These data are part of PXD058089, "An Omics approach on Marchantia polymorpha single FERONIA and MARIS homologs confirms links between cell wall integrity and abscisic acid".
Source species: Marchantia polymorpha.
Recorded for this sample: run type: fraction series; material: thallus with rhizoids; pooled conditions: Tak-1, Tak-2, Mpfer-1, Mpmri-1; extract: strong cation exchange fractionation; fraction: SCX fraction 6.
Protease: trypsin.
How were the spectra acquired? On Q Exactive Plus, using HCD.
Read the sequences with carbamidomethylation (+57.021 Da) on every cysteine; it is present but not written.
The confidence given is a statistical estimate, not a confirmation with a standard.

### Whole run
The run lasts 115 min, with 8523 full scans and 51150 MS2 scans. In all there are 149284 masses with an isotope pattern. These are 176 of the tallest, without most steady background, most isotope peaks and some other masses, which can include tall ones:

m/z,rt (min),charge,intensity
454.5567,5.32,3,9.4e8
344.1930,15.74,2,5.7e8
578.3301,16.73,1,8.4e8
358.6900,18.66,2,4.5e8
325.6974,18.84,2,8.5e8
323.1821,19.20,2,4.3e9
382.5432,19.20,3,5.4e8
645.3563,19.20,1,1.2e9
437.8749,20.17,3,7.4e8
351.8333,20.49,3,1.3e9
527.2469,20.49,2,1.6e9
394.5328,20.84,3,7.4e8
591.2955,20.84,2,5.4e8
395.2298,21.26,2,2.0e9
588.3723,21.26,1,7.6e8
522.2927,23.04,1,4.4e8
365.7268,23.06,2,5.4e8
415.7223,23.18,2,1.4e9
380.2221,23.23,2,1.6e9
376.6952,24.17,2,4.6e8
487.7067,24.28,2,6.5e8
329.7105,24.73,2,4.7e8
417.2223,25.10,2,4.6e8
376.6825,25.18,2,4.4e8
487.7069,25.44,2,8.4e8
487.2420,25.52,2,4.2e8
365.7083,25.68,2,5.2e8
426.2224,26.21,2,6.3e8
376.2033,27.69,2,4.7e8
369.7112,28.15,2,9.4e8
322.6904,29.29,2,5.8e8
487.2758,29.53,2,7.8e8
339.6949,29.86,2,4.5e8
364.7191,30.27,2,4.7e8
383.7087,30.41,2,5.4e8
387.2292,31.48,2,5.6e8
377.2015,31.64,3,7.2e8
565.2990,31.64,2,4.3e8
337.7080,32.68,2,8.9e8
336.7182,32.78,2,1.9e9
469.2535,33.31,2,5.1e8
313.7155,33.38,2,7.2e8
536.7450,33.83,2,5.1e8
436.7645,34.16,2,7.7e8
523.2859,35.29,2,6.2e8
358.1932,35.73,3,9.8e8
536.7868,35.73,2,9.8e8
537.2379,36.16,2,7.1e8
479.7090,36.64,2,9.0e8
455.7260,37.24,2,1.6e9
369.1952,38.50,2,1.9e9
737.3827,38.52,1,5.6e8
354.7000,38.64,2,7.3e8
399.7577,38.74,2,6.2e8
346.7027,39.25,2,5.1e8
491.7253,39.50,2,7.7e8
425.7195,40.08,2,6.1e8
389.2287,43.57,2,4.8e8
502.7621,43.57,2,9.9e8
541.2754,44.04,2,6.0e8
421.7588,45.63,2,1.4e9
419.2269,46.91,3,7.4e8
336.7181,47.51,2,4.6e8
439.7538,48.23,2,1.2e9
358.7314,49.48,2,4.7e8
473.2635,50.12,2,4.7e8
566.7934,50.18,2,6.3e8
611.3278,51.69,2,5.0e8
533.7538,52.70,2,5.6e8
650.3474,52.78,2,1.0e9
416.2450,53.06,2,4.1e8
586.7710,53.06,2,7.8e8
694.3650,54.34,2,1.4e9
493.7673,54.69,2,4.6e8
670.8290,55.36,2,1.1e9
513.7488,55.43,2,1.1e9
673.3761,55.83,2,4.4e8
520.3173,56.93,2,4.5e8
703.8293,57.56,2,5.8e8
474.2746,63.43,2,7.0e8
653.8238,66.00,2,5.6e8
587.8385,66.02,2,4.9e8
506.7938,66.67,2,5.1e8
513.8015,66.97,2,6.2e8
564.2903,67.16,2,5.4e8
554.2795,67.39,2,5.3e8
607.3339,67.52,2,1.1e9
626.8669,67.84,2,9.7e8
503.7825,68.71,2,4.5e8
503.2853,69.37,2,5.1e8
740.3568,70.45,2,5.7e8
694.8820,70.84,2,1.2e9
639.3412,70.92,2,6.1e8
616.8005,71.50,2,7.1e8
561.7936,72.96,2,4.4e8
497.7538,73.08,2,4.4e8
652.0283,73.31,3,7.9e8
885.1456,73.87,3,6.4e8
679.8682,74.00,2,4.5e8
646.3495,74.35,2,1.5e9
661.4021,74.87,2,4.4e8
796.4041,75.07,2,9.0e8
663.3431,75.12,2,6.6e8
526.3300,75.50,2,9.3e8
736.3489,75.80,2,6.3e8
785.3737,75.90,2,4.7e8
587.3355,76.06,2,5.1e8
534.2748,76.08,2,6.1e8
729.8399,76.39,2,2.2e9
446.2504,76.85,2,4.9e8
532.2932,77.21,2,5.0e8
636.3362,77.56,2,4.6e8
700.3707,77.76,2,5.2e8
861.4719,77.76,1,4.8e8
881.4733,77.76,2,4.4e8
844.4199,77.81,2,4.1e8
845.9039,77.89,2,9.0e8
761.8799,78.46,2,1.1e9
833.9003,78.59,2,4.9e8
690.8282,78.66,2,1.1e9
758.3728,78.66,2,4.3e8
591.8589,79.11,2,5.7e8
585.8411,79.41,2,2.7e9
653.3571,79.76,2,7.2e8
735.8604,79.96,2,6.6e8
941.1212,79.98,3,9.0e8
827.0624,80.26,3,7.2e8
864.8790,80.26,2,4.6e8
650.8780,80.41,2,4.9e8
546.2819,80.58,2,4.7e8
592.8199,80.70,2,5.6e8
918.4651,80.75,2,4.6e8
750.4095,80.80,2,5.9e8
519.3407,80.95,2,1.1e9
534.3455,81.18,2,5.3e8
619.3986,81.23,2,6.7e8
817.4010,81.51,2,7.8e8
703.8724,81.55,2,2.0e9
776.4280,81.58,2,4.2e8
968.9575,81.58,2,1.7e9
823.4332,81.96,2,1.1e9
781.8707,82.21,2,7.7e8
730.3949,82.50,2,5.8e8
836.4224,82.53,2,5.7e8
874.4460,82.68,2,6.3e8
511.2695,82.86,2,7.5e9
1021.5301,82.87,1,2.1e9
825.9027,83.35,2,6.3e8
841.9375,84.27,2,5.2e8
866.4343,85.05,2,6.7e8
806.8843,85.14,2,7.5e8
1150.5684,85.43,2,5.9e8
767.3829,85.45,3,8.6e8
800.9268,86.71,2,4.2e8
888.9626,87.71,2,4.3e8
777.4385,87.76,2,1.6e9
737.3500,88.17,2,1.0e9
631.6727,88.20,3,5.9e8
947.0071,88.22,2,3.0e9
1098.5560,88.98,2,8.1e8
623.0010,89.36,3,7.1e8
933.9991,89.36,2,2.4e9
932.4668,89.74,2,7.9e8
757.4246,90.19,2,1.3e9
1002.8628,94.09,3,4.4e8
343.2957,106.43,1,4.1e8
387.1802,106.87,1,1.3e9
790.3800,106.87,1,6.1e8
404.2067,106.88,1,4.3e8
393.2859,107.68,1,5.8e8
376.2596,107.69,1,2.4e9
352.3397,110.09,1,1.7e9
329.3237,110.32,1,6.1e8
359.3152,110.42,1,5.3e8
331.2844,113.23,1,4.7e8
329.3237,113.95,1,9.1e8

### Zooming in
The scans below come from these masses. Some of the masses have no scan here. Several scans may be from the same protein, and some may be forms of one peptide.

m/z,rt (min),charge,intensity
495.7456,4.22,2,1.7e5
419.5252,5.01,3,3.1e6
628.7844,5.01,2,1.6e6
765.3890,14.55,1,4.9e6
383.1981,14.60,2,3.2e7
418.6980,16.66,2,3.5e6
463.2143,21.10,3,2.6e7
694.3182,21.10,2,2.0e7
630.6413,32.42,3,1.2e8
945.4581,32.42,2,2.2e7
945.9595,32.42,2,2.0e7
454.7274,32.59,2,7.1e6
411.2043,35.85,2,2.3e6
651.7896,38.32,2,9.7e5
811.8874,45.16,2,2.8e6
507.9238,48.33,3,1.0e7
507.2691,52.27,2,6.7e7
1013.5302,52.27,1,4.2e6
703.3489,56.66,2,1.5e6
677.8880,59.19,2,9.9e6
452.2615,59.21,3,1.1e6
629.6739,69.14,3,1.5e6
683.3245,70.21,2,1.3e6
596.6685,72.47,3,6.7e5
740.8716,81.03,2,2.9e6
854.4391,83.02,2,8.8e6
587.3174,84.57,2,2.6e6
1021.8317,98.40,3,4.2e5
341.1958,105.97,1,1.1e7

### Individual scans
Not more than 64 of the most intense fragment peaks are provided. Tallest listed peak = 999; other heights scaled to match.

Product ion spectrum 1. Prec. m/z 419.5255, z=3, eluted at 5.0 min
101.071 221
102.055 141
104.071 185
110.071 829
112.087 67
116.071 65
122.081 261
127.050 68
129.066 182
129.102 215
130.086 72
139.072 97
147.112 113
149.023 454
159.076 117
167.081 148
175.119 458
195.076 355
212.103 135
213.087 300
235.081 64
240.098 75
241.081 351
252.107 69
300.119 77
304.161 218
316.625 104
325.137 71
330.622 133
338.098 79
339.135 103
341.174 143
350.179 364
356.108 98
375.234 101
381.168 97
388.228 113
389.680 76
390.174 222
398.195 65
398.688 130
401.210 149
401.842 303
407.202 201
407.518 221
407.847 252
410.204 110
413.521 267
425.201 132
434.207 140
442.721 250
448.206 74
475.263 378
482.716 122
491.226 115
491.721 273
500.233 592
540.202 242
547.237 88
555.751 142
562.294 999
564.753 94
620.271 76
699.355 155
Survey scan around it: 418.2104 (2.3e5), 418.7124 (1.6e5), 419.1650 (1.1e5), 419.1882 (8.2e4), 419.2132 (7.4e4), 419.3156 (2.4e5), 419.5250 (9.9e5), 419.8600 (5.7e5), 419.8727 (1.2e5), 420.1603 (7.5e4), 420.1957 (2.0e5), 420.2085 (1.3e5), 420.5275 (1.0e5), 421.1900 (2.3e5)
Fragment annotation: y1 +R at 175.119; y3 +NV at 388.228; y4 +S at 475.263; y5 +S at 562.294; y6 +H at 699.355; y6(2+) at 350.179; y7(2+) +N at 407.202; y8(2+) +A at 442.721; y9(2+) +D at 500.233; y10(2+) +E at 564.753; y6-H2O(2+) at 341.174; y7-H2O(2+) at 398.195; y7-NH3(2+) at 398.688; y8-NH3(2+) at 434.207; y9-H2O(2+) at 491.226; y9-NH3(2+) at 491.721; y10-H2O(2+) at 555.751; b2-H2O at 240.098; b2-NH3 at 241.081; b3-NH3 at 356.108; b5-H2O at 540.202; b6-H2O(2+) at 339.135; a1 at 101.071; precursor-H2O(3+) at 413.521; internal NH at 252.107; imm. E at 102.055; imm. H at 110.071; imm. R-NH3 at 112.087
Sequence: QEDANHSSNVR - 99%
From: Uncharacterized protein (AXG93_223s1080, A0A176W730)

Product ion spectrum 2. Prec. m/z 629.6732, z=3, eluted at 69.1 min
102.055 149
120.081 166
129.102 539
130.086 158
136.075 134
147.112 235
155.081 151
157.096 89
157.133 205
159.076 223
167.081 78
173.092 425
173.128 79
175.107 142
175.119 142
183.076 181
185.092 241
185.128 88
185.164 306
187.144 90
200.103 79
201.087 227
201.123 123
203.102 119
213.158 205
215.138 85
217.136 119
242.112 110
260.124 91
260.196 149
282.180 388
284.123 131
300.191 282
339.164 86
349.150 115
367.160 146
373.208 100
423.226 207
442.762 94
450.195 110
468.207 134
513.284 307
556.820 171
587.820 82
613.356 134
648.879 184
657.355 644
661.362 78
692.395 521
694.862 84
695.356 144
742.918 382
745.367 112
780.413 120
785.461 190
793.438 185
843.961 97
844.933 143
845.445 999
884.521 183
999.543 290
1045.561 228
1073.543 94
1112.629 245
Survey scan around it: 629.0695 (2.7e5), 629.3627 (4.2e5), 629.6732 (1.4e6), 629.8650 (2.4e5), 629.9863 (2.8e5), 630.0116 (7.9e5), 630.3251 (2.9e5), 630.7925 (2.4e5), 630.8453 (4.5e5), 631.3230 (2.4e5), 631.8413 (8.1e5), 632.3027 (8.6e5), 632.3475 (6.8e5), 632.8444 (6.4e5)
Fragment annotation: y1 +K at 147.112; y2 +L at 260.196; y6 at 657.355; y8 +VK at 884.521; y8(2+) at 442.762; y9 +D at 999.543; y10 +L at 1112.629; y10(2+) at 556.820; y11(2+) +I at 613.356; y12(2+) +A at 648.879; y13(2+) +S at 692.395; y14(2+) +T at 742.918; y15(2+) +T at 793.438; y16(2+) +T at 843.961; b2 +EA at 201.087; y1-H2O at 129.102; y1-NH3 at 130.086; b2-H2O at 183.076; b3-H2O at 284.123; a1 at 102.055; a2 at 173.092; internal TSA-H2O at 242.112; internal TSA at 260.124; internal TSAI at 373.208
Sequence: EATTTSAILDVKPGNELK - 99%
From: C2H2-type domain-containing protein (AXG93_2035s1720, A0A176VPE9)

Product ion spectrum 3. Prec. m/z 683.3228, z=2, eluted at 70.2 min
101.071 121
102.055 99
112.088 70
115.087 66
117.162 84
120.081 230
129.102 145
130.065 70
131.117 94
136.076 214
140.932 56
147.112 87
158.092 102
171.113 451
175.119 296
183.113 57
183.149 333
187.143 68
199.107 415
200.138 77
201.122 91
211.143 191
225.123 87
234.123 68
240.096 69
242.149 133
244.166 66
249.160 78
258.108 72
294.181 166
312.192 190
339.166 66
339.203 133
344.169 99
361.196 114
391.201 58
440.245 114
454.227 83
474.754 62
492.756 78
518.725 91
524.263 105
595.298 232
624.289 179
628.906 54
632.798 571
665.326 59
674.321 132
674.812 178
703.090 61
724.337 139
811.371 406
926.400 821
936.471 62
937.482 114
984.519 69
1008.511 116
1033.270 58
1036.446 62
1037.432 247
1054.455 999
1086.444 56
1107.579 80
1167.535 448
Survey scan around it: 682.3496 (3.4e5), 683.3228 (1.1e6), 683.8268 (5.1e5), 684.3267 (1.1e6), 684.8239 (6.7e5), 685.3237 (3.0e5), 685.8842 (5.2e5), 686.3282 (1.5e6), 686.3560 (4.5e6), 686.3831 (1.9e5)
Fragment annotation: y1 +R at 175.119; y2 +W at 361.196; y3 +Y at 524.263; y4 +A at 595.298; y5 +E at 724.337; y6 +S at 811.371; y7 +D at 926.400; y8 +Q at 1054.455; y9 +L at 1167.535; y10(2+) +P at 632.798; b2 +TP at 199.107; b3 +L at 312.192; b4 +Q at 440.245; y1-NH3 at 158.092; y2-NH3 at 344.169; y8-H2O at 1036.446; y8-NH3 at 1037.432; y8-H2O(2+) at 518.725; b3-H2O at 294.181; b6-H2O at 624.289; a2 at 171.113; precursor-H2O(2+) at 674.321; precursor-NH3(2+) at 674.812; internal PL-CO at 183.149; internal PL at 211.143; internal LQ at 242.149; internal PLQ at 339.203; internal PLQD at 454.227; imm. Q at 101.071; imm. E at 102.055; imm. R-NH3 at 112.088; imm. Y at 136.076
Sequence: TPLQDSEAYWR - 99%
From: Protein phosphatase methylesterase 1 (AXG93_1335s1490, A0A176W6H5)

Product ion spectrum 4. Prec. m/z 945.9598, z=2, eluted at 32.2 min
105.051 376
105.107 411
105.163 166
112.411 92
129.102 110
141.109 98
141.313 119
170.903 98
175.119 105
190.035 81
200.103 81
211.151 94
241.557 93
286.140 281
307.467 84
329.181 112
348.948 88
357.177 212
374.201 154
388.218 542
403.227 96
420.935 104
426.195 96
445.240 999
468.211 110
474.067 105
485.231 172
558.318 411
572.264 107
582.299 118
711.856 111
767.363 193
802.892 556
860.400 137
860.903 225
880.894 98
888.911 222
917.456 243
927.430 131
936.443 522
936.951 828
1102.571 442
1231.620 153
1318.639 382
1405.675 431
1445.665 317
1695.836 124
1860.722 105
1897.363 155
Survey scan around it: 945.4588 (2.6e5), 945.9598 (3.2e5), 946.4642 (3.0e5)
Fragment annotation: y4 at 388.218; y5 +G at 445.240; y6 +I at 558.318; y9 +ETE at 917.456; y11 +GK at 1102.571; y12 +E at 1231.620; y13 +S at 1318.639; y14 +S at 1405.675; y15(2+) +Q at 767.363; y16(2+) +A at 802.892; y17(2+) +D at 860.400; y18(2+) +G at 888.911; b3 +IGD at 286.140; b4 +A at 357.177; b5 +Q at 485.231; b6 +S at 572.264; b14 at 1445.665; y1-H2O at 129.102; b5-NH3 at 468.211; a4 at 329.181; precursor-H2O(2+) at 936.443; precursor-NH3(2+) at 936.951; internal AQ at 200.103; y17(2+)+i at 860.903
Sequence: IGDAQSSEGKETEIGPGSK as its M+1 isotope - 99%
From: Ferredoxin thioredoxin reductase alpha chain domain-containing protein (AXG93_620s1110, A0A176VQQ7)

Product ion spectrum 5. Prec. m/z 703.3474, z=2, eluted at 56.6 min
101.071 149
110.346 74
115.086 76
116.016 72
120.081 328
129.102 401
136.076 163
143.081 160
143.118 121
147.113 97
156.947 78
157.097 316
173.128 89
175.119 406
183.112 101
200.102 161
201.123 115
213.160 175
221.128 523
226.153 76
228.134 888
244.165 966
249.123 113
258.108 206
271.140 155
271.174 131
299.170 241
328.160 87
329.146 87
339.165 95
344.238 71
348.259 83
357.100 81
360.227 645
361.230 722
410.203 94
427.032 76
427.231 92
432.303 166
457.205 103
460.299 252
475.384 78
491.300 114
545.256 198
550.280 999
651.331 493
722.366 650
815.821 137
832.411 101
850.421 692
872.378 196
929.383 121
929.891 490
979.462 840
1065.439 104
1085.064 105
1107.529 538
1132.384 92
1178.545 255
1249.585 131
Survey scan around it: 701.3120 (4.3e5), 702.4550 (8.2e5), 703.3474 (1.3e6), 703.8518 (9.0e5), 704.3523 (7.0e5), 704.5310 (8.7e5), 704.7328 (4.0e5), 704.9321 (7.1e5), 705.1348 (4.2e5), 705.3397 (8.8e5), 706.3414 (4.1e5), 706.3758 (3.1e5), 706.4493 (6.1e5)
Fragment annotation: y1 +R at 175.119; y4 +PFM at 550.280; y5 +T at 651.331; y6 +A at 722.366; y7 +Q at 850.421; y8 +E at 979.462; y9 +Q at 1107.529; y10 +A at 1178.545; y11 +A at 1249.585; b2 +GV at 157.097; b3 +A at 228.134; b4 +A at 299.170; b5 +Q at 427.231; y7-H2O at 832.411; y9-H2O(2+) at 545.256; b5-NH3 at 410.203; a2 at 129.102; a4 at 271.174; internal AA-CO at 115.086; internal AA at 143.081; internal AQ at 200.102; internal QE at 258.108; internal AAQ at 271.140; internal AQE at 329.146; internal AQEQ at 457.205; imm. Q at 101.071; imm. F at 120.081
Sequence: GVAAQEQATPFMR - 99%
From: Btz domain-containing protein (AXG93_4225s1220, A0A176WRT0)

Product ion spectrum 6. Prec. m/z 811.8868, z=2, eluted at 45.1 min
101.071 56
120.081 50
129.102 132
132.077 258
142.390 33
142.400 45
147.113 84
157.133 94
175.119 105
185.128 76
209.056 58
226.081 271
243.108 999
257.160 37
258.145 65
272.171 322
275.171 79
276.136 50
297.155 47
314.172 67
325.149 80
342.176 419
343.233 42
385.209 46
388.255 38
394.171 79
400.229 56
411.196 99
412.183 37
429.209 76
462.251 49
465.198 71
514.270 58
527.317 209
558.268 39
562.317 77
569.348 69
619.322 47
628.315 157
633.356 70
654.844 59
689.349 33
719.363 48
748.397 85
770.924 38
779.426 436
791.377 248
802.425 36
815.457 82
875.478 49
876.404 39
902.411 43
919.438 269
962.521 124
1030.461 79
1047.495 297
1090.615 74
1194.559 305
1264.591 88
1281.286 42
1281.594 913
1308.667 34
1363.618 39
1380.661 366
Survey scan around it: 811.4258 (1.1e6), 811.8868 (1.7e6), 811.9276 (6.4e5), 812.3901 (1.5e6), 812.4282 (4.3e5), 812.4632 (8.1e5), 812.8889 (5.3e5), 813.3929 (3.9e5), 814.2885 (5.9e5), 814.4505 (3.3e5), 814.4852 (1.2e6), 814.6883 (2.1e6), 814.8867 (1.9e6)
Fragment annotation: y1 +R at 175.119; y2 +P at 272.171; y3 +Q at 400.229; y4 +N at 514.270; y5 +N at 628.315; y6 +Y at 791.377; y7 +Q at 919.438; y8 +Q at 1047.495; y9 +F at 1194.559; y10 +S at 1281.594; y11 +V at 1380.661; b2 +NQ at 243.108; b3 +V at 342.176; b4 +S at 429.209; y7-NH3 at 902.411; y8-NH3 at 1030.461; b2-NH3 at 226.081; b3-NH3 at 325.149; b4-H2O at 411.196; b4-NH3 at 412.183; b5-H2O at 558.268; internal FQ at 276.136; imm. Q at 101.071; imm. F at 120.081
Sequence: NQVSFQQYNNQPR - 99%
From: Uncharacterized protein (AXG93_3242s1390, A0A176WHB5)
Apparently also in the isolation window: ALEAM[Oxidation]KSELASSIQK (2+, m/z 811.43): y1 at 147.113; b2 at 185.128; y2 at 275.171; b3 at 314.172; b4 at 385.209; y3 at 388.255; y5 at 562.317; y6 at 633.356; y8 at 875.478; y10 at 1090.615

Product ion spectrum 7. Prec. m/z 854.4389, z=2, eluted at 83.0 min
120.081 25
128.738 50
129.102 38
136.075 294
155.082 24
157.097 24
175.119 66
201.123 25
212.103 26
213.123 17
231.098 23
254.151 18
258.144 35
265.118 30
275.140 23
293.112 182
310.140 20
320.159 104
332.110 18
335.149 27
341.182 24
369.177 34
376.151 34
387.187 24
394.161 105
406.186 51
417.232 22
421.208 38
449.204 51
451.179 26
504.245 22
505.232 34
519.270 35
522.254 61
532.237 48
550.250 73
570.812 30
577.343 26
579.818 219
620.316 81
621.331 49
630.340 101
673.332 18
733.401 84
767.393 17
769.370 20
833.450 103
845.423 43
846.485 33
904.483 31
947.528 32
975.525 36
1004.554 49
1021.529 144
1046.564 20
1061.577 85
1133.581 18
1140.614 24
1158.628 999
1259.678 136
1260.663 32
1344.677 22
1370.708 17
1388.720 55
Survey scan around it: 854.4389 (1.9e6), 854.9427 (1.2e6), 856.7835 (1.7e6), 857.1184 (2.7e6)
Fragment annotation: y1 +R at 175.119; y2 +C at 335.149; y3 +A at 406.186; y4 +L at 519.270; y5 +T at 620.316; y6 +L at 733.401; y7 +I at 846.485; y8 +T at 947.528; y9 +G at 1004.554; y10 +G at 1061.577; y11 +P at 1158.628; y11(2+) at 579.818; y12 +T at 1259.678; y12(2+) at 630.340; y13 +E at 1388.720; b2 +GV at 157.097; b3 +Y at 320.159; b4 +E at 449.204; b5 +T at 550.250; y11-H2O at 1140.614; y11-H2O(2+) at 570.812; y12-H2O(2+) at 621.331; y13-H2O at 1370.708; y14-H2O(2+) at 767.393; b5-H2O at 532.237; a2 at 129.102; a4 at 421.208; a5 at 522.254; internal PG at 155.082; internal PGG at 212.103; internal ET at 231.098; internal YE-CO at 265.118; internal YE at 293.112; internal YET-H2O at 376.151; internal YET at 394.161; imm. Y at 136.075
Sequence: GVYETPGGTILTLACR - 99%
From: argininosuccinate synthase (AXG93_2982s1080, A0A176VXQ1)

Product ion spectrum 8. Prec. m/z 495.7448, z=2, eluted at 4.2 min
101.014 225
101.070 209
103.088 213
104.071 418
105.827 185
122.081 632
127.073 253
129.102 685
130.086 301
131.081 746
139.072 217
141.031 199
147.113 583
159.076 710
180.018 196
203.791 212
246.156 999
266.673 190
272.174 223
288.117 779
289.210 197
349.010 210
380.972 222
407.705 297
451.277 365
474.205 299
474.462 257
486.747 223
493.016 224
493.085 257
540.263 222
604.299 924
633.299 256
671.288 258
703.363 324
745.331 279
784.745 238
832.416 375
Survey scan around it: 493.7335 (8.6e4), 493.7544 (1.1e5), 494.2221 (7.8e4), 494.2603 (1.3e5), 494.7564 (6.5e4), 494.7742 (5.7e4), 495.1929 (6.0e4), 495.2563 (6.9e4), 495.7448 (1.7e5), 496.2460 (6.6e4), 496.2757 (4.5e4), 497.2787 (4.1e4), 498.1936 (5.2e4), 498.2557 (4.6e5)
Fragment annotation: y2 +AR at 246.156; y5 +DKD at 604.299; y6 +V at 703.363; y7 +E at 832.416; b2 +SA at 159.076; b3 +E at 288.117; b7 at 745.331; y7-H2O(2+) at 407.705; a2 at 131.081; precursor-H2O(2+) at 486.747
Sequence: SAEVDKDAR - 95%
From: Sel1 repeat family protein (Mp_5g01210, A0AAF6BDP5)

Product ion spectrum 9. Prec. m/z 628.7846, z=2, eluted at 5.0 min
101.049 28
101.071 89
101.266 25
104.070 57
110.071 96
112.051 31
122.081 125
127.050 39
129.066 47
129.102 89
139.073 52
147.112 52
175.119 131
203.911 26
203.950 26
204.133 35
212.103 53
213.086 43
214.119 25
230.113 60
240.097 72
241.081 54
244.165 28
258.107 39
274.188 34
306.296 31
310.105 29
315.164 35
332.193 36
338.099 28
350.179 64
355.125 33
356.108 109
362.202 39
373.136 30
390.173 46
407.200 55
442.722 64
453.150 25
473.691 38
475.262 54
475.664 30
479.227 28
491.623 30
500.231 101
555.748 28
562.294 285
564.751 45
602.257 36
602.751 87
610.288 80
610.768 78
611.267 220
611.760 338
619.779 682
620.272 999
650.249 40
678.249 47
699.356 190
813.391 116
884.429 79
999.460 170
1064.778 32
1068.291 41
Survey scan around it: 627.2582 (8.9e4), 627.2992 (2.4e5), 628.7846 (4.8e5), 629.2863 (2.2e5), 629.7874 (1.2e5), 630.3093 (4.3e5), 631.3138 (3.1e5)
Same neutral mass as scan 1, at another charge and at about the same time. The peaks in common include that scan's y4, y5, y6, y6(2+), y7(2+), y8(2+), y9(2+) and y10(2+).
Fragment annotation: y1 +R at 175.119; y2 +V at 274.188; y4 +SN at 475.262; y5 +S at 562.294; y6 +H at 699.356; y6(2+) at 350.179; y7 +N at 813.391; y7(2+) at 407.200; y8 +A at 884.429; y8(2+) at 442.722; y9 +D at 999.460; y9(2+) at 500.231; y10(2+) +E at 564.751; b2 +QE at 258.107; b3 +D at 373.136; y10-H2O(2+) at 555.748; b2-H2O at 240.097; b2-NH3 at 241.081; b3-H2O at 355.125; b3-NH3 at 356.108; b6-NH3 at 678.249; a1 at 101.071; a2 at 230.113; precursor-H2O(2+) at 619.779; precursor-NH3(2+) at 620.272; internal NV at 214.119; imm. H at 110.071
Sequence: QEDANHSSNVR - 99%
From: Uncharacterized protein (AXG93_223s1080, A0A176W730)

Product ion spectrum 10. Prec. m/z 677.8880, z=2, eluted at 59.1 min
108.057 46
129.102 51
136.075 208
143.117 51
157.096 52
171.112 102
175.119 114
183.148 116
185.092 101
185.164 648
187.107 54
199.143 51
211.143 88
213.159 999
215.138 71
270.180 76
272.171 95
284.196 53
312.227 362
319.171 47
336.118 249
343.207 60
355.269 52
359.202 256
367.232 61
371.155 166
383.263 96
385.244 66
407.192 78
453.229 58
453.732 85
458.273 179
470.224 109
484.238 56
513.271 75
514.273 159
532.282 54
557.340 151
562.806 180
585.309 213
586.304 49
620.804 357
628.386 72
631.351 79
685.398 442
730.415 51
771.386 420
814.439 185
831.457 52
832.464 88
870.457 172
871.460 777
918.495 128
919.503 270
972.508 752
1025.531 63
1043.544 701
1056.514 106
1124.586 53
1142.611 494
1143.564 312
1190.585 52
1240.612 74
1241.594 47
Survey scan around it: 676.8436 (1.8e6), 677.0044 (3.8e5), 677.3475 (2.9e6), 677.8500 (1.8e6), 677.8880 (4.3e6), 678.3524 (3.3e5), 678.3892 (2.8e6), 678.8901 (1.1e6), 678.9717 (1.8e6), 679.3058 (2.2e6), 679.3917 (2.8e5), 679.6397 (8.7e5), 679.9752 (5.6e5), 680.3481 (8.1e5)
Fragment annotation: y1 +R at 175.119; y2 +P at 272.171; y3 +S at 359.202; y4 +V at 458.273; y5 +V at 557.340; y7 +GA at 685.398; y8 +E at 814.439; y9 +G at 871.460; y10 +T at 972.508; y11 +A at 1043.544; y12 +V at 1142.611; b2 +LV at 213.159; b3 +V at 312.227; b4 +A at 383.263; y11-H2O at 1025.531; y11-H2O(2+) at 513.271; y12-H2O(2+) at 562.806; a2 at 185.164; a4 at 355.269; internal VA-CO at 143.117; internal SP-CO at 157.096; internal VA at 171.112; internal SP at 185.092; internal VS at 187.107; internal VV at 199.143; internal VVA at 270.180
Sequence: LVVATGEGAVVSPR - 99%
From: Shikimate kinase (AXG93_4031s1100, A0A176WCZ6)
Apparently also in the isolation window: IPSGEVWAGNPAR (2+, m/z 677.35): b2 at 211.143; y3 at 343.207; b5 at 484.238; y5 at 514.273; y6 at 585.309; y7 at 771.386; y8 at 870.457; y10 at 1056.514

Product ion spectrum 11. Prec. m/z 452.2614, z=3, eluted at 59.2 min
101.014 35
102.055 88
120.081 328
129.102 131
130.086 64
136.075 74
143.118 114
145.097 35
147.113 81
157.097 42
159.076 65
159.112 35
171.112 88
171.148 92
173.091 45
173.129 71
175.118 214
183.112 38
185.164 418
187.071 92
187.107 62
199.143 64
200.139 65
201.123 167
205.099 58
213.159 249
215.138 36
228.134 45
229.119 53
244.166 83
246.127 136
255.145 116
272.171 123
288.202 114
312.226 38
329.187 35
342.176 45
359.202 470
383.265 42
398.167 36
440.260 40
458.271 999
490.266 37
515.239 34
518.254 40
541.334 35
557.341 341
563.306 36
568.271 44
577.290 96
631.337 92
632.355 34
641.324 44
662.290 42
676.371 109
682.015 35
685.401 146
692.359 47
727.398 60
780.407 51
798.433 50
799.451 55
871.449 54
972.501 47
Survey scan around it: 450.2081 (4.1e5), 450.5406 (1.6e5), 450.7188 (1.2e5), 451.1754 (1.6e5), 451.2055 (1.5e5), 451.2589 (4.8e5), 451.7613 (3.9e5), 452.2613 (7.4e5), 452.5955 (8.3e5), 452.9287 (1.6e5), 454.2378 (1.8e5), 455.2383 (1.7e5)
Same neutral mass as scan 10, in a different charge state and at about the same time. The peaks in common include that scan's b4, y1, y2, y3, y4, y5, y7 and y10.
Fragment annotation: y1 +R at 175.118; y2 +P at 272.171; y3 +S at 359.202; y4 +V at 458.271; y5 +V at 557.341; y7 +GA at 685.401; y10 +TGE at 972.501; b2 +LV at 213.159; b3 +V at 312.226; b4 +A at 383.265; b6 +TG at 541.334; b8 +EG at 727.398; b9 +A at 798.433; y2-NH3 at 255.145; y3-NH3 at 342.176; y4-H2O at 440.260; a2 at 185.164; internal VA-CO at 143.118; internal AT-CO at 145.097; internal TG at 159.076; internal VS-CO at 159.112; internal VA at 171.112; internal VV-CO at 171.148; internal AT at 173.091; internal GE at 187.071; internal VS at 187.107; internal VV at 199.143; internal GAV at 228.134; imm. E at 102.055
Sequence: LVVATGEGAVVSPR - 99%
From: Shikimate kinase (AXG93_4031s1100, A0A176WCZ6)

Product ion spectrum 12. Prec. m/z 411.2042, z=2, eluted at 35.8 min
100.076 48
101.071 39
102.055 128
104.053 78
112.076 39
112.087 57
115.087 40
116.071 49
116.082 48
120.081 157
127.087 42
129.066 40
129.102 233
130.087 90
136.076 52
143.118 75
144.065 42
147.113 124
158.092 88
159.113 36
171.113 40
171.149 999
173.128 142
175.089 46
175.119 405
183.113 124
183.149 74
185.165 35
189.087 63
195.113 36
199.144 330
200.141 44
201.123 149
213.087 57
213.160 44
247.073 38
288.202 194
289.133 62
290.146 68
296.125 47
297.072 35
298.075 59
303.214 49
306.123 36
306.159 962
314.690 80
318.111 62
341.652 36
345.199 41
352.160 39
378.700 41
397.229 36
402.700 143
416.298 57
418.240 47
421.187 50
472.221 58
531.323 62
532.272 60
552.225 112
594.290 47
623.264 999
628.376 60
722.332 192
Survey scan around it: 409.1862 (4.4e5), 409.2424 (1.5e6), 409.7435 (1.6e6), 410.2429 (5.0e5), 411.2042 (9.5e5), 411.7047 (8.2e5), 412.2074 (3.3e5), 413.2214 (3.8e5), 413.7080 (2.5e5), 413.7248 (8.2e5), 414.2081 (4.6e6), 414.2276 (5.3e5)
Fragment annotation: y1 +R at 175.119; y2 +M at 306.159; y3 +D at 421.187; y4 +M at 552.225; y5 +A at 623.264; y6 +V at 722.332; b2 +VV at 199.144; y1-NH3 at 158.092; y2-NH3 at 289.133; a2 at 171.149; internal VA-CO at 143.118; internal VA at 171.113; internal MD at 247.073; internal AMD at 318.111; imm. M at 104.053; imm. R-NH3 at 112.087
Sequence: VVAMDMR - 99%
From: Protein phosphatase methylesterase 1 (AXG93_1335s1490, A0A176W6H5)

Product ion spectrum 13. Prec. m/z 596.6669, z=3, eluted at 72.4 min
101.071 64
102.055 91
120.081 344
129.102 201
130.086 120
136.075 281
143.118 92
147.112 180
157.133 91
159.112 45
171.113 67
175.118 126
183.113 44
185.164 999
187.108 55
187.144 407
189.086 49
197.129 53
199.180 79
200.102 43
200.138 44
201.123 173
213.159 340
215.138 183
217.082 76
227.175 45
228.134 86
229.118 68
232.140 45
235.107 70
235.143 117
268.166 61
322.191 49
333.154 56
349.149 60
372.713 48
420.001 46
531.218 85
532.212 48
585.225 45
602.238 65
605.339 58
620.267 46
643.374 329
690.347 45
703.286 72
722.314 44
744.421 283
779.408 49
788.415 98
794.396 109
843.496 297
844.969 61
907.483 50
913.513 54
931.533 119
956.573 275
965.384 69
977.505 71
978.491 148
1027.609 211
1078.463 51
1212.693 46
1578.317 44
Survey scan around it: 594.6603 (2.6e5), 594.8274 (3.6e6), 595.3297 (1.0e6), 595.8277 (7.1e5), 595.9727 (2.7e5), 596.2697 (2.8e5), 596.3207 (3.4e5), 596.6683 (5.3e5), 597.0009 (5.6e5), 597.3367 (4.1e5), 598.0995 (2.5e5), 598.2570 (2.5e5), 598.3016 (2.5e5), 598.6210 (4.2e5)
Fragment annotation: y1 +K at 147.112; y6 at 643.374; y6(2+) at 322.191; y7 +T at 744.421; y7(2+) at 372.713; y8 +V at 843.496; y9 +L at 956.573; y10 +A at 1027.609; y12 +NA at 1212.693; y15(2+) +ESF at 788.415; y16(2+) +I at 844.969; b2 +VI at 213.159; b6 at 690.347; y1-H2O at 129.102; y1-NH3 at 130.086; y15-H2O(2+) at 779.408; a2 at 185.164; internal VT-H2O at 183.113; internal ES-CO at 189.086; internal AK at 200.138; internal VT at 201.123; internal ES at 217.082; internal SF at 235.107; internal FNA at 333.154; internal SFN at 349.149; imm. E at 102.055; imm. F at 120.081
Sequence: VIESFNAALVTPEAAKK - 99%
From: Uncharacterized protein (AXG93_3242s1390, A0A176WHB5)

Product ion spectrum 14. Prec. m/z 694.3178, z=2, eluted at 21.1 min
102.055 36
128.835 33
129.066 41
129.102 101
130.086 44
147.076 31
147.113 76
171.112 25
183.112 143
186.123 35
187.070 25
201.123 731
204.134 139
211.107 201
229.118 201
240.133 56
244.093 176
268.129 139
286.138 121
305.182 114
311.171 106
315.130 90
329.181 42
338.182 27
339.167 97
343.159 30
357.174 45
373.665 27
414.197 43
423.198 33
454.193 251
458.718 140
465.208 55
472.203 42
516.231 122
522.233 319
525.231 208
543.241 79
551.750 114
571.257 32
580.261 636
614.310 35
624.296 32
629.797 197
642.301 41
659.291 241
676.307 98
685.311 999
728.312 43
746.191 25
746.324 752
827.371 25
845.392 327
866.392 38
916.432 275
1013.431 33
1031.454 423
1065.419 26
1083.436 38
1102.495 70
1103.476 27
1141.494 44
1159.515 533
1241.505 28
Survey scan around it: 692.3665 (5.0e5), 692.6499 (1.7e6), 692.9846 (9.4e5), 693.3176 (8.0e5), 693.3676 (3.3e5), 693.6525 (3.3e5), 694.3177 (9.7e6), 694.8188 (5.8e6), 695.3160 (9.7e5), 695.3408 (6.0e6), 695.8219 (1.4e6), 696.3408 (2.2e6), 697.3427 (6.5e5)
Fragment annotation: y1 +K at 147.113; y2 +G at 204.134; y3 +T at 305.182; y4 +C at 465.208; y5 +G at 522.233; y6 +H at 659.291; y7 +S at 746.324; y7(2+) at 373.665; y8 +V at 845.392; y8(2+) at 423.198; y9 +A at 916.432; y9(2+) at 458.718; y10 +D at 1031.454; y10(2+) at 516.231; y11 +A at 1102.495; y11(2+) at 551.750; y12 +G at 1159.515; y12(2+) at 580.261; y13(2+) +V at 629.797; b2 +EV at 229.118; b3 +G at 286.138; b4 +A at 357.174; b5 +D at 472.203; b6 +A at 543.241; b7 +V at 642.301; b9 +SH at 866.392; y1-H2O at 129.102; y1-NH3 at 130.086; y2-H2O at 186.123; y7-H2O at 728.312; y8-H2O(2+) at 414.197; y12-H2O at 1141.494; y12-H2O(2+) at 571.257; b2-H2O at 211.107; b3-H2O at 268.129; b4-H2O at 339.167; b5-H2O at 454.193; b6-H2O at 525.231; b7-H2O at 624.296; a1 at 102.055; a2 at 201.123; a4 at 329.181; a7 at 614.310; precursor-H2O(2+) at 685.311; internal GA at 129.066; internal AV at 171.112; internal AD at 187.070; internal GAD at 244.093; internal GADA at 315.130; internal VGAD at 343.159
Sequence: EVGADAVSHGCTGK - 99%
From: argininosuccinate synthase (AXG93_2982s1080, A0A176VXQ1)

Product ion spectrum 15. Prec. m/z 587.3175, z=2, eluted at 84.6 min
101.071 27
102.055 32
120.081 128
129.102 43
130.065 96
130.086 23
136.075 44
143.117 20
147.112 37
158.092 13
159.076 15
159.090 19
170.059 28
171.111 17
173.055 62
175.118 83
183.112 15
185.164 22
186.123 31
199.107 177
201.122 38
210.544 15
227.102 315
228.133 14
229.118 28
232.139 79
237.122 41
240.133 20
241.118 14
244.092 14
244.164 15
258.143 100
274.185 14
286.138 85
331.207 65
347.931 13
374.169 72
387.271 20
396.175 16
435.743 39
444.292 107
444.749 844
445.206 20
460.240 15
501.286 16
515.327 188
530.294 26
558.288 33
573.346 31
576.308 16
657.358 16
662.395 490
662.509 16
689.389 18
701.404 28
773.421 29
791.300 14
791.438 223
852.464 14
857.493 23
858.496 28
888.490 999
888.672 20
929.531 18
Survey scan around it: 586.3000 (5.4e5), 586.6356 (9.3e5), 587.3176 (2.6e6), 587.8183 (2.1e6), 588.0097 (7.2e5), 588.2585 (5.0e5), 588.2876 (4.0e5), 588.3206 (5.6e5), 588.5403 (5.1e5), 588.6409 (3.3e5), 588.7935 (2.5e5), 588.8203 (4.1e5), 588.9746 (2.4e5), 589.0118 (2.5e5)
Fragment annotation: y1 +R at 175.118; y2 +G at 232.139; y3 +V at 331.207; y4 +L at 444.292; y5 +A at 515.327; y6 +F at 662.395; y7 +E at 791.438; y8 +P at 888.490; y8(2+) at 444.749; y9(2+) +L at 501.286; b2 +DG at 173.055; b3 +L at 286.138; y1-NH3 at 158.092; y7-H2O at 773.421; y8-H2O(2+) at 435.743; a3 at 258.143; internal GL-CO at 143.117; internal GL at 171.111; internal PE-CO at 199.107; internal PE at 227.102; internal PEF at 374.169; internal PEFA at 445.206; internal PEFAL at 558.288; internal PEFALV at 657.358; imm. E at 102.055; imm. F at 120.081
Sequence: DGLPEFALVGR - 99%
From: EngB-type G domain-containing protein (AXG93_4472s1010, A0A176VHY1)

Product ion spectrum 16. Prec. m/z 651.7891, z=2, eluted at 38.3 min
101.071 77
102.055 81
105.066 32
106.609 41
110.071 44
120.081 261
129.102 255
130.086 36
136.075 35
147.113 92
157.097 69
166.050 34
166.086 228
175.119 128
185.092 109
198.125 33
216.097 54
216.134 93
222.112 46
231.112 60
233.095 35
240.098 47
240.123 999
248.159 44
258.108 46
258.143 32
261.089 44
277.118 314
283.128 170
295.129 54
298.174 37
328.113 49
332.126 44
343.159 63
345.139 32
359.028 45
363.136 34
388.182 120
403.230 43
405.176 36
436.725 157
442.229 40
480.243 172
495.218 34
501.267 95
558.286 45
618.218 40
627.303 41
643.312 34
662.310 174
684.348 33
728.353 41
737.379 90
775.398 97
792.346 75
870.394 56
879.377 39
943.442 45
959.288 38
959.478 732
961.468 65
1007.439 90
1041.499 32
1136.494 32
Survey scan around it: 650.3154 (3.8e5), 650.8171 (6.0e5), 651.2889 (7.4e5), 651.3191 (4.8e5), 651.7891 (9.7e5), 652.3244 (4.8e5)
Fragment annotation: y1 +F at 166.086; y2 +E at 295.129; b2 +SK at 216.134; b4 +GD at 388.182; b5 +I at 501.267; b6 +G at 558.286; b8 +SM[Oxidation] at 792.346; b9 +S at 879.377; b10 +Q at 1007.439; b11 +E at 1136.494; y2-H2O at 277.118; y3-H2O at 405.176; b2-H2O at 198.125; b7-H2O at 627.303; b8-CH4SO at 728.353; b10-CH4SO at 943.442; b10-H2O(2+) at 495.218; internal IGS at 258.143; internal GDIG at 343.159; internal SQE at 345.139; internal M[Oxidation]SQ at 363.136; imm. Q at 101.071; imm. E at 102.055; imm. F at 120.081
Sequence: SKGDIGSM[Oxidation]SQEF as its M+1 isotope - 99%
From: Histone H2A (AXG93_1629s1020, A0A176WE44)

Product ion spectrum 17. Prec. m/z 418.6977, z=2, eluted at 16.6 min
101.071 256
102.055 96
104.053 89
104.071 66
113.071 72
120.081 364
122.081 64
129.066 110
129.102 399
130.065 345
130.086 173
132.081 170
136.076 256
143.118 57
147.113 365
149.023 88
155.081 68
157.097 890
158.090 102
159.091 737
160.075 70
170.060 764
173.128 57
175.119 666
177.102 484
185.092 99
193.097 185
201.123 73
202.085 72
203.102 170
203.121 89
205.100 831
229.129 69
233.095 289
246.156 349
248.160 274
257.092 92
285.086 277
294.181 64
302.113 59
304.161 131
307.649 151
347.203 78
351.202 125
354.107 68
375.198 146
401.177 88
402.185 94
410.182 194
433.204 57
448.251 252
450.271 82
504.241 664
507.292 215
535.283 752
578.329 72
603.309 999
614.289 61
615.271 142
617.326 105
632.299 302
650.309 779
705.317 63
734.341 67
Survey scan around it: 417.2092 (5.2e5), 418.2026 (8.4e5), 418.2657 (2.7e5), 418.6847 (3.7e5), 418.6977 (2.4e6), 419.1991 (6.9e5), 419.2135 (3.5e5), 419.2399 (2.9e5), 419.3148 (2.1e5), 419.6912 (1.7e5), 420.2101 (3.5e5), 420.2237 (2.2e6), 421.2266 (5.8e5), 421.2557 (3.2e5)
Fragment annotation: y1 +R at 175.119; y2 +A at 246.156; y3 +T at 347.203; y4 +T at 448.251; y5 +S at 535.283; y6 +D at 650.309; b2 +WD at 302.113; y1-NH3 at 158.090; y2-NH3 at 229.129; y6-H2O at 632.299; precursor-NH3(2+) at 410.182; imm. W at 159.091
Sequence: WDSTTAR - 99%
From: Maltose excess protein 1-like, chloroplastic (AXG93_2145s1150, A0A176W0U9)

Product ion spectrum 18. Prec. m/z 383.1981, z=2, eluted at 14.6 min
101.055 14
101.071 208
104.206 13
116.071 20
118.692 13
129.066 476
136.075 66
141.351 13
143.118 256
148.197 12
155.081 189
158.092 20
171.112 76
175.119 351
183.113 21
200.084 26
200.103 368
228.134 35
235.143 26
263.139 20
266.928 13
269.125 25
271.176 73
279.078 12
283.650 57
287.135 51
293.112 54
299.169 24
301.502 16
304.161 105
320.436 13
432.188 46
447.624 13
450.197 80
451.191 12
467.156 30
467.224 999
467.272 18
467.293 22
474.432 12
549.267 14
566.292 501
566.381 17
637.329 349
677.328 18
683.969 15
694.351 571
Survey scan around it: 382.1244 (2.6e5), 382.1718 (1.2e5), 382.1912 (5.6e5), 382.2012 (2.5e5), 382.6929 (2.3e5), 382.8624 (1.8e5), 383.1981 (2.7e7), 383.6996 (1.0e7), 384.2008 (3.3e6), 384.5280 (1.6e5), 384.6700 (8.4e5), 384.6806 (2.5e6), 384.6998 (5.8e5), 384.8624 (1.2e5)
Fragment annotation: y1 +R at 175.119; y2 +E at 304.161; y3 +Y at 467.224; y4 +V at 566.292; y4(2+) at 283.650; y5 +A at 637.329; y6 +G at 694.351; b2 +AG at 129.066; b3 +A at 200.103; b4 +V at 299.169; y1-NH3 at 158.092; y2-NH3 at 287.135; y3-NH3 at 450.197; y4-NH3 at 549.267; y6-NH3 at 677.328; a2 at 101.071; a4 at 271.176; internal AV-CO at 143.118; internal AV at 171.112; internal GAV at 228.134; internal VY-CO at 235.143; internal VY at 263.139; internal YE at 293.112; imm. Y at 136.075
Sequence: AGAVYER - 99%
From: argininosuccinate synthase (AXG93_2982s1080, A0A176VXQ1)

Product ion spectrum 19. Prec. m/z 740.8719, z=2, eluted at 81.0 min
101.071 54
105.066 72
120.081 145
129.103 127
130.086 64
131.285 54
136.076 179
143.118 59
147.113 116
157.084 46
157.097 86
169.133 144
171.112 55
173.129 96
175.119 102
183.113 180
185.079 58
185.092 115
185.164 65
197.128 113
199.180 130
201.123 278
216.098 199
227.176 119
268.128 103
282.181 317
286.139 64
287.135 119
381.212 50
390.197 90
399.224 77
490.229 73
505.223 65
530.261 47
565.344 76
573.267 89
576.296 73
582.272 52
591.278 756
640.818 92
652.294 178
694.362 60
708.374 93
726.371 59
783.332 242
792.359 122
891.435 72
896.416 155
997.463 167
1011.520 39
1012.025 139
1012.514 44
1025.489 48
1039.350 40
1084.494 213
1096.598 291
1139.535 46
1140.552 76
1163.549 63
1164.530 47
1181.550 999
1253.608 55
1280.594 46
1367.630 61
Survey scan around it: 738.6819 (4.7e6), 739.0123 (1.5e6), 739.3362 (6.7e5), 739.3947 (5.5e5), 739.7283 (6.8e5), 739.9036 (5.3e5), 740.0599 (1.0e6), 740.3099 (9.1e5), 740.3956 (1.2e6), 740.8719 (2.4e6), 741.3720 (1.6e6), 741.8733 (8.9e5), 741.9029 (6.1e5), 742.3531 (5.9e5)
Fragment annotation: y1 +K at 147.113; y3 +NE at 390.197; y4 +D at 505.223; y5 +F at 652.294; y6 +M at 783.332; y7 +L at 896.416; y8 +T at 997.463; y9 +S at 1084.494; y10 +P at 1181.550; y10(2+) at 591.278; b2 +IS at 201.123; y1-H2O at 129.103; y1-NH3 at 130.086; y8-H2O(2+) at 490.229; y10-NH3 at 1164.530; y10-H2O(2+) at 582.272; b2-H2O at 183.113; b3-H2O at 282.181; a2 at 173.129; internal PS-CO at 157.097; internal VP-CO at 169.133; internal PS at 185.092; internal VP at 197.128; internal PST-H2O at 268.128; internal PST at 286.139; internal PSTL at 399.224; internal PSTLM at 530.261; imm. F at 120.081
Sequence: ISVPSTLMFDNEK - 99%
From: Protein phosphatase methylesterase 1 (AXG93_1335s1490, A0A176W6H5)
Apparently also in the isolation window: SGAAVPGFVMPPPVR (2+, m/z 741.40): y1 at 175.119; b3 at 216.098; b4 at 287.135; y5 at 565.344; y10 at 1096.598

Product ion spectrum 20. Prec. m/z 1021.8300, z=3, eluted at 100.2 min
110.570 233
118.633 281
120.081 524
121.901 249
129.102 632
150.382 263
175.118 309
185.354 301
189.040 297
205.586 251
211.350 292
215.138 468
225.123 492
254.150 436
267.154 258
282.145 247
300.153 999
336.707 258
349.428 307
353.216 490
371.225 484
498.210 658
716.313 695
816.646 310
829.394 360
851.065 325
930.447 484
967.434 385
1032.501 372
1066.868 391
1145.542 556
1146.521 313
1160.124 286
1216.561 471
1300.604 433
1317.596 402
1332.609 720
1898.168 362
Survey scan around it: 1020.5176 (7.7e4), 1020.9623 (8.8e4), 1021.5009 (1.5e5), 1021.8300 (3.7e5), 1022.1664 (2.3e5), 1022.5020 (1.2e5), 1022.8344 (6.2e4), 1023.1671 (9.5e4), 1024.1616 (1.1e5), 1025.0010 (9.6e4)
Fragment annotation: -
Sequence: no confident match

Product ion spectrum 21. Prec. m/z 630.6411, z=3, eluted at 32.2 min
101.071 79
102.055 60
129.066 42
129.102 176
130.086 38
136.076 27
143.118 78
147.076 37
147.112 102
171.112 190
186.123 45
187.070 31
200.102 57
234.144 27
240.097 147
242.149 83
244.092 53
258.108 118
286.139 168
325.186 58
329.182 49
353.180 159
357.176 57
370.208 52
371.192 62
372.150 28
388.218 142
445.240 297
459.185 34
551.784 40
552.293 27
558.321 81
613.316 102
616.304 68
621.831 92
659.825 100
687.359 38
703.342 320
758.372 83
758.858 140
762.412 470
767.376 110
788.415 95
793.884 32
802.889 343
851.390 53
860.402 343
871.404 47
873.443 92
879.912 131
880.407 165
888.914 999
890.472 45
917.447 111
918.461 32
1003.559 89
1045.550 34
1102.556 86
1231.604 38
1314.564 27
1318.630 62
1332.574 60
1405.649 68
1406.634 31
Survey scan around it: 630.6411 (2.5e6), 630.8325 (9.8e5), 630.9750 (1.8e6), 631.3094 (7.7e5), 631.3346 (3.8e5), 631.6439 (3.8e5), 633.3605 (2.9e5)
Fragment annotation: y1 +K at 147.112; y2 +S at 234.144; y4 +PG at 388.218; y5 +G at 445.240; y6 +I at 558.321; y7 +E at 687.359; y8 +T at 788.415; y9 +E at 917.447; y10 +K at 1045.550; y11 +G at 1102.556; y11(2+) at 551.784; y12 +E at 1231.604; y12(2+) at 616.304; y13 +S at 1318.630; y13(2+) at 659.825; y14(2+) +S at 703.342; y15(2+) +Q at 767.376; y16(2+) +A at 802.889; y17(2+) +D at 860.402; y18(2+) +G at 888.914; b2 +IG at 171.112; b3 +D at 286.139; b4 +A at 357.176; b13 at 1332.574; y1-H2O at 129.102; y1-NH3 at 130.086; y4-H2O at 370.208; y4-NH3 at 371.192; y15-H2O(2+) at 758.372; y15-NH3(2+) at 758.858; y16-H2O(2+) at 793.884; y17-H2O(2+) at 851.390; y18-H2O(2+) at 879.912; y18-NH3(2+) at 880.407; b13-H2O at 1314.564; a2 at 143.118; a4 at 329.182; internal GK at 186.123; internal DA at 187.070; internal AQ at 200.102; internal GDA at 244.092; internal IGPG at 325.186; internal GDAQ at 372.150; imm. Q at 101.071; imm. E at 102.055
Sequence: IGDAQSSEGKETEIGPGSK - 99%
From: Ferredoxin thioredoxin reductase alpha chain domain-containing protein (AXG93_620s1110, A0A176VQQ7)

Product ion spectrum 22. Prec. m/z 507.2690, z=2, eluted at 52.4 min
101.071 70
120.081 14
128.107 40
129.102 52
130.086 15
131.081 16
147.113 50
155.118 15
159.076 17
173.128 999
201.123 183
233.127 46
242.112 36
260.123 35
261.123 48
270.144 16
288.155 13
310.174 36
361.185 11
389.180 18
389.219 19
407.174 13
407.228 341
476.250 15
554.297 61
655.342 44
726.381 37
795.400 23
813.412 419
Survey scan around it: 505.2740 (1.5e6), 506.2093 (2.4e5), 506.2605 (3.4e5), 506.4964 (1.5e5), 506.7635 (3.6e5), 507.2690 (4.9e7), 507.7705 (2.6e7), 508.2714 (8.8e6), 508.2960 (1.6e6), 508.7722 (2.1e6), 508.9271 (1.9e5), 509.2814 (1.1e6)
Fragment annotation: y1 +K at 147.113; y2 +Y at 310.174; y3 +P at 407.228; y4 +F at 554.297; y5 +T at 655.342; y6 +A at 726.381; y7 +S at 813.412; b2 +TV at 201.123; b3 +S at 288.155; y1-H2O at 129.102; y1-NH3 at 130.086; y3-H2O at 389.219; y7-H2O at 795.400; b3-H2O at 270.144; a2 at 173.128; internal SA-CO at 131.081; internal SA at 159.076; internal PY-CO at 233.127; internal SAT-H2O at 242.112; internal SAT at 260.123; internal PY at 261.123; imm. F at 120.081
Sequence: TVSATFPYK - 99%
From: Ferredoxin thioredoxin reductase alpha chain domain-containing protein (AXG93_620s1110, A0A176VQQ7)

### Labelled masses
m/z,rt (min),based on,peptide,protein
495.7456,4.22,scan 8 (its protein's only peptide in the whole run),SAEVDKDAR,Sel1 repeat family protein (A0AAF6BDP5) (rests on one peptide)
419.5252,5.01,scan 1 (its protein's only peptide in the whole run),QEDANHSSNVR,Uncharacterized protein (A0A176W730) (rests on one peptide)
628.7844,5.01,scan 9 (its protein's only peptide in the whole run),QEDANHSSNVR,Uncharacterized protein (A0A176W730) (rests on one peptide)
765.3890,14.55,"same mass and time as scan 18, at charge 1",AGAVYER,argininosuccinate synthase (A0A176VXQ1)
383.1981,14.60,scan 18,AGAVYER,argininosuccinate synthase (A0A176VXQ1)
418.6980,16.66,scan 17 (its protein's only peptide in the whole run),WDSTTAR,"Maltose excess protein 1-like, chloroplastic (A0A176W0U9) (rests on one peptide)"
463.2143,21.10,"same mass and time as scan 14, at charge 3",EVGADAVSHGCTGK,argininosuccinate synthase (A0A176VXQ1)
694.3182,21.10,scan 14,EVGADAVSHGCTGK,argininosuccinate synthase (A0A176VXQ1)
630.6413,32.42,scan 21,IGDAQSSEGKETEIGPGSK,Ferredoxin thioredoxin reductase alpha chain domain-containing protein (A0A176VQQ7)
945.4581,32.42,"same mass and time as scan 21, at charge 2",IGDAQSSEGKETEIGPGSK,Ferredoxin thioredoxin reductase alpha chain domain-containing protein (A0A176VQQ7)
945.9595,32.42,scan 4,IGDAQSSEGKETEIGPGSK as its M+1 isotope,Ferredoxin thioredoxin reductase alpha chain domain-containing protein (A0A176VQQ7)
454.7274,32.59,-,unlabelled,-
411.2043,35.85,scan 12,VVAMDMR,Protein phosphatase methylesterase 1 (A0A176W6H5)
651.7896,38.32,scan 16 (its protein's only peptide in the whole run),SKGDIGSM[Oxidation]SQEF as its M+1 isotope,Histone H2A (A0A176WE44) (rests on one peptide)
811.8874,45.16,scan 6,NQVSFQQYNNQPR,Uncharacterized protein (A0A176WHB5)
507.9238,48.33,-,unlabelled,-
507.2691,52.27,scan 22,TVSATFPYK,Ferredoxin thioredoxin reductase alpha chain domain-containing protein (A0A176VQQ7)
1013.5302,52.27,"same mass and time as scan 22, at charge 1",TVSATFPYK,Ferredoxin thioredoxin reductase alpha chain domain-containing protein (A0A176VQQ7)
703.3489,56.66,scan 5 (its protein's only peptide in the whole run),GVAAQEQATPFMR,Btz domain-containing protein (A0A176WRT0) (rests on one peptide)
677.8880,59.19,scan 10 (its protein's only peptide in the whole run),LVVATGEGAVVSPR,Shikimate kinase (A0A176WCZ6) (rests on one peptide)
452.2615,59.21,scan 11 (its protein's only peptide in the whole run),LVVATGEGAVVSPR,Shikimate kinase (A0A176WCZ6) (rests on one peptide)
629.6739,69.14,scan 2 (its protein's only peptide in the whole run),EATTTSAILDVKPGNELK,C2H2-type domain-containing protein (A0A176VPE9) (rests on one peptide)
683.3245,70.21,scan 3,TPLQDSEAYWR,Protein phosphatase methylesterase 1 (A0A176W6H5)
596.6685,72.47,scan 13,VIESFNAALVTPEAAKK,Uncharacterized protein (A0A176WHB5)
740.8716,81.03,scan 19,ISVPSTLMFDNEK,Protein phosphatase methylesterase 1 (A0A176W6H5)
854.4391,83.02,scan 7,GVYETPGGTILTLACR,argininosuccinate synthase (A0A176VXQ1)
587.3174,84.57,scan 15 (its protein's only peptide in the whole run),DGLPEFALVGR,EngB-type G domain-containing protein (A0A176VHY1) (rests on one peptide)
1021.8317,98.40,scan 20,unlabelled,-
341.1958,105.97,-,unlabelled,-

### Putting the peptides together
- Scans 3, 12 and 19: 3 peptides of Protein phosphatase methylesterase 1 (AXG93_1335s1490, A0A176W6H5). These scans cover residues 127-133, 250-262 and 269-279 of its 395 residues.
- Scans 4, 21 and 22: 2 peptides of Ferredoxin thioredoxin reductase alpha chain domain-containing protein (AXG93_620s1110, A0A176VQQ7). These scans cover residues 81-99 and 137-145 of its 172 residues.
- Scans 6 and 13: 2 peptides of Uncharacterized protein (AXG93_3242s1390, A0A176WHB5). These scans cover residues 269-281 and 387-403 of its 429 residues.
- Scans 7, 14 and 18: 3 peptides of argininosuccinate synthase (AXG93_2982s1080, A0A176VXQ1). These scans cover residues 182-188, 211-224 and 409-424 of its 541 residues.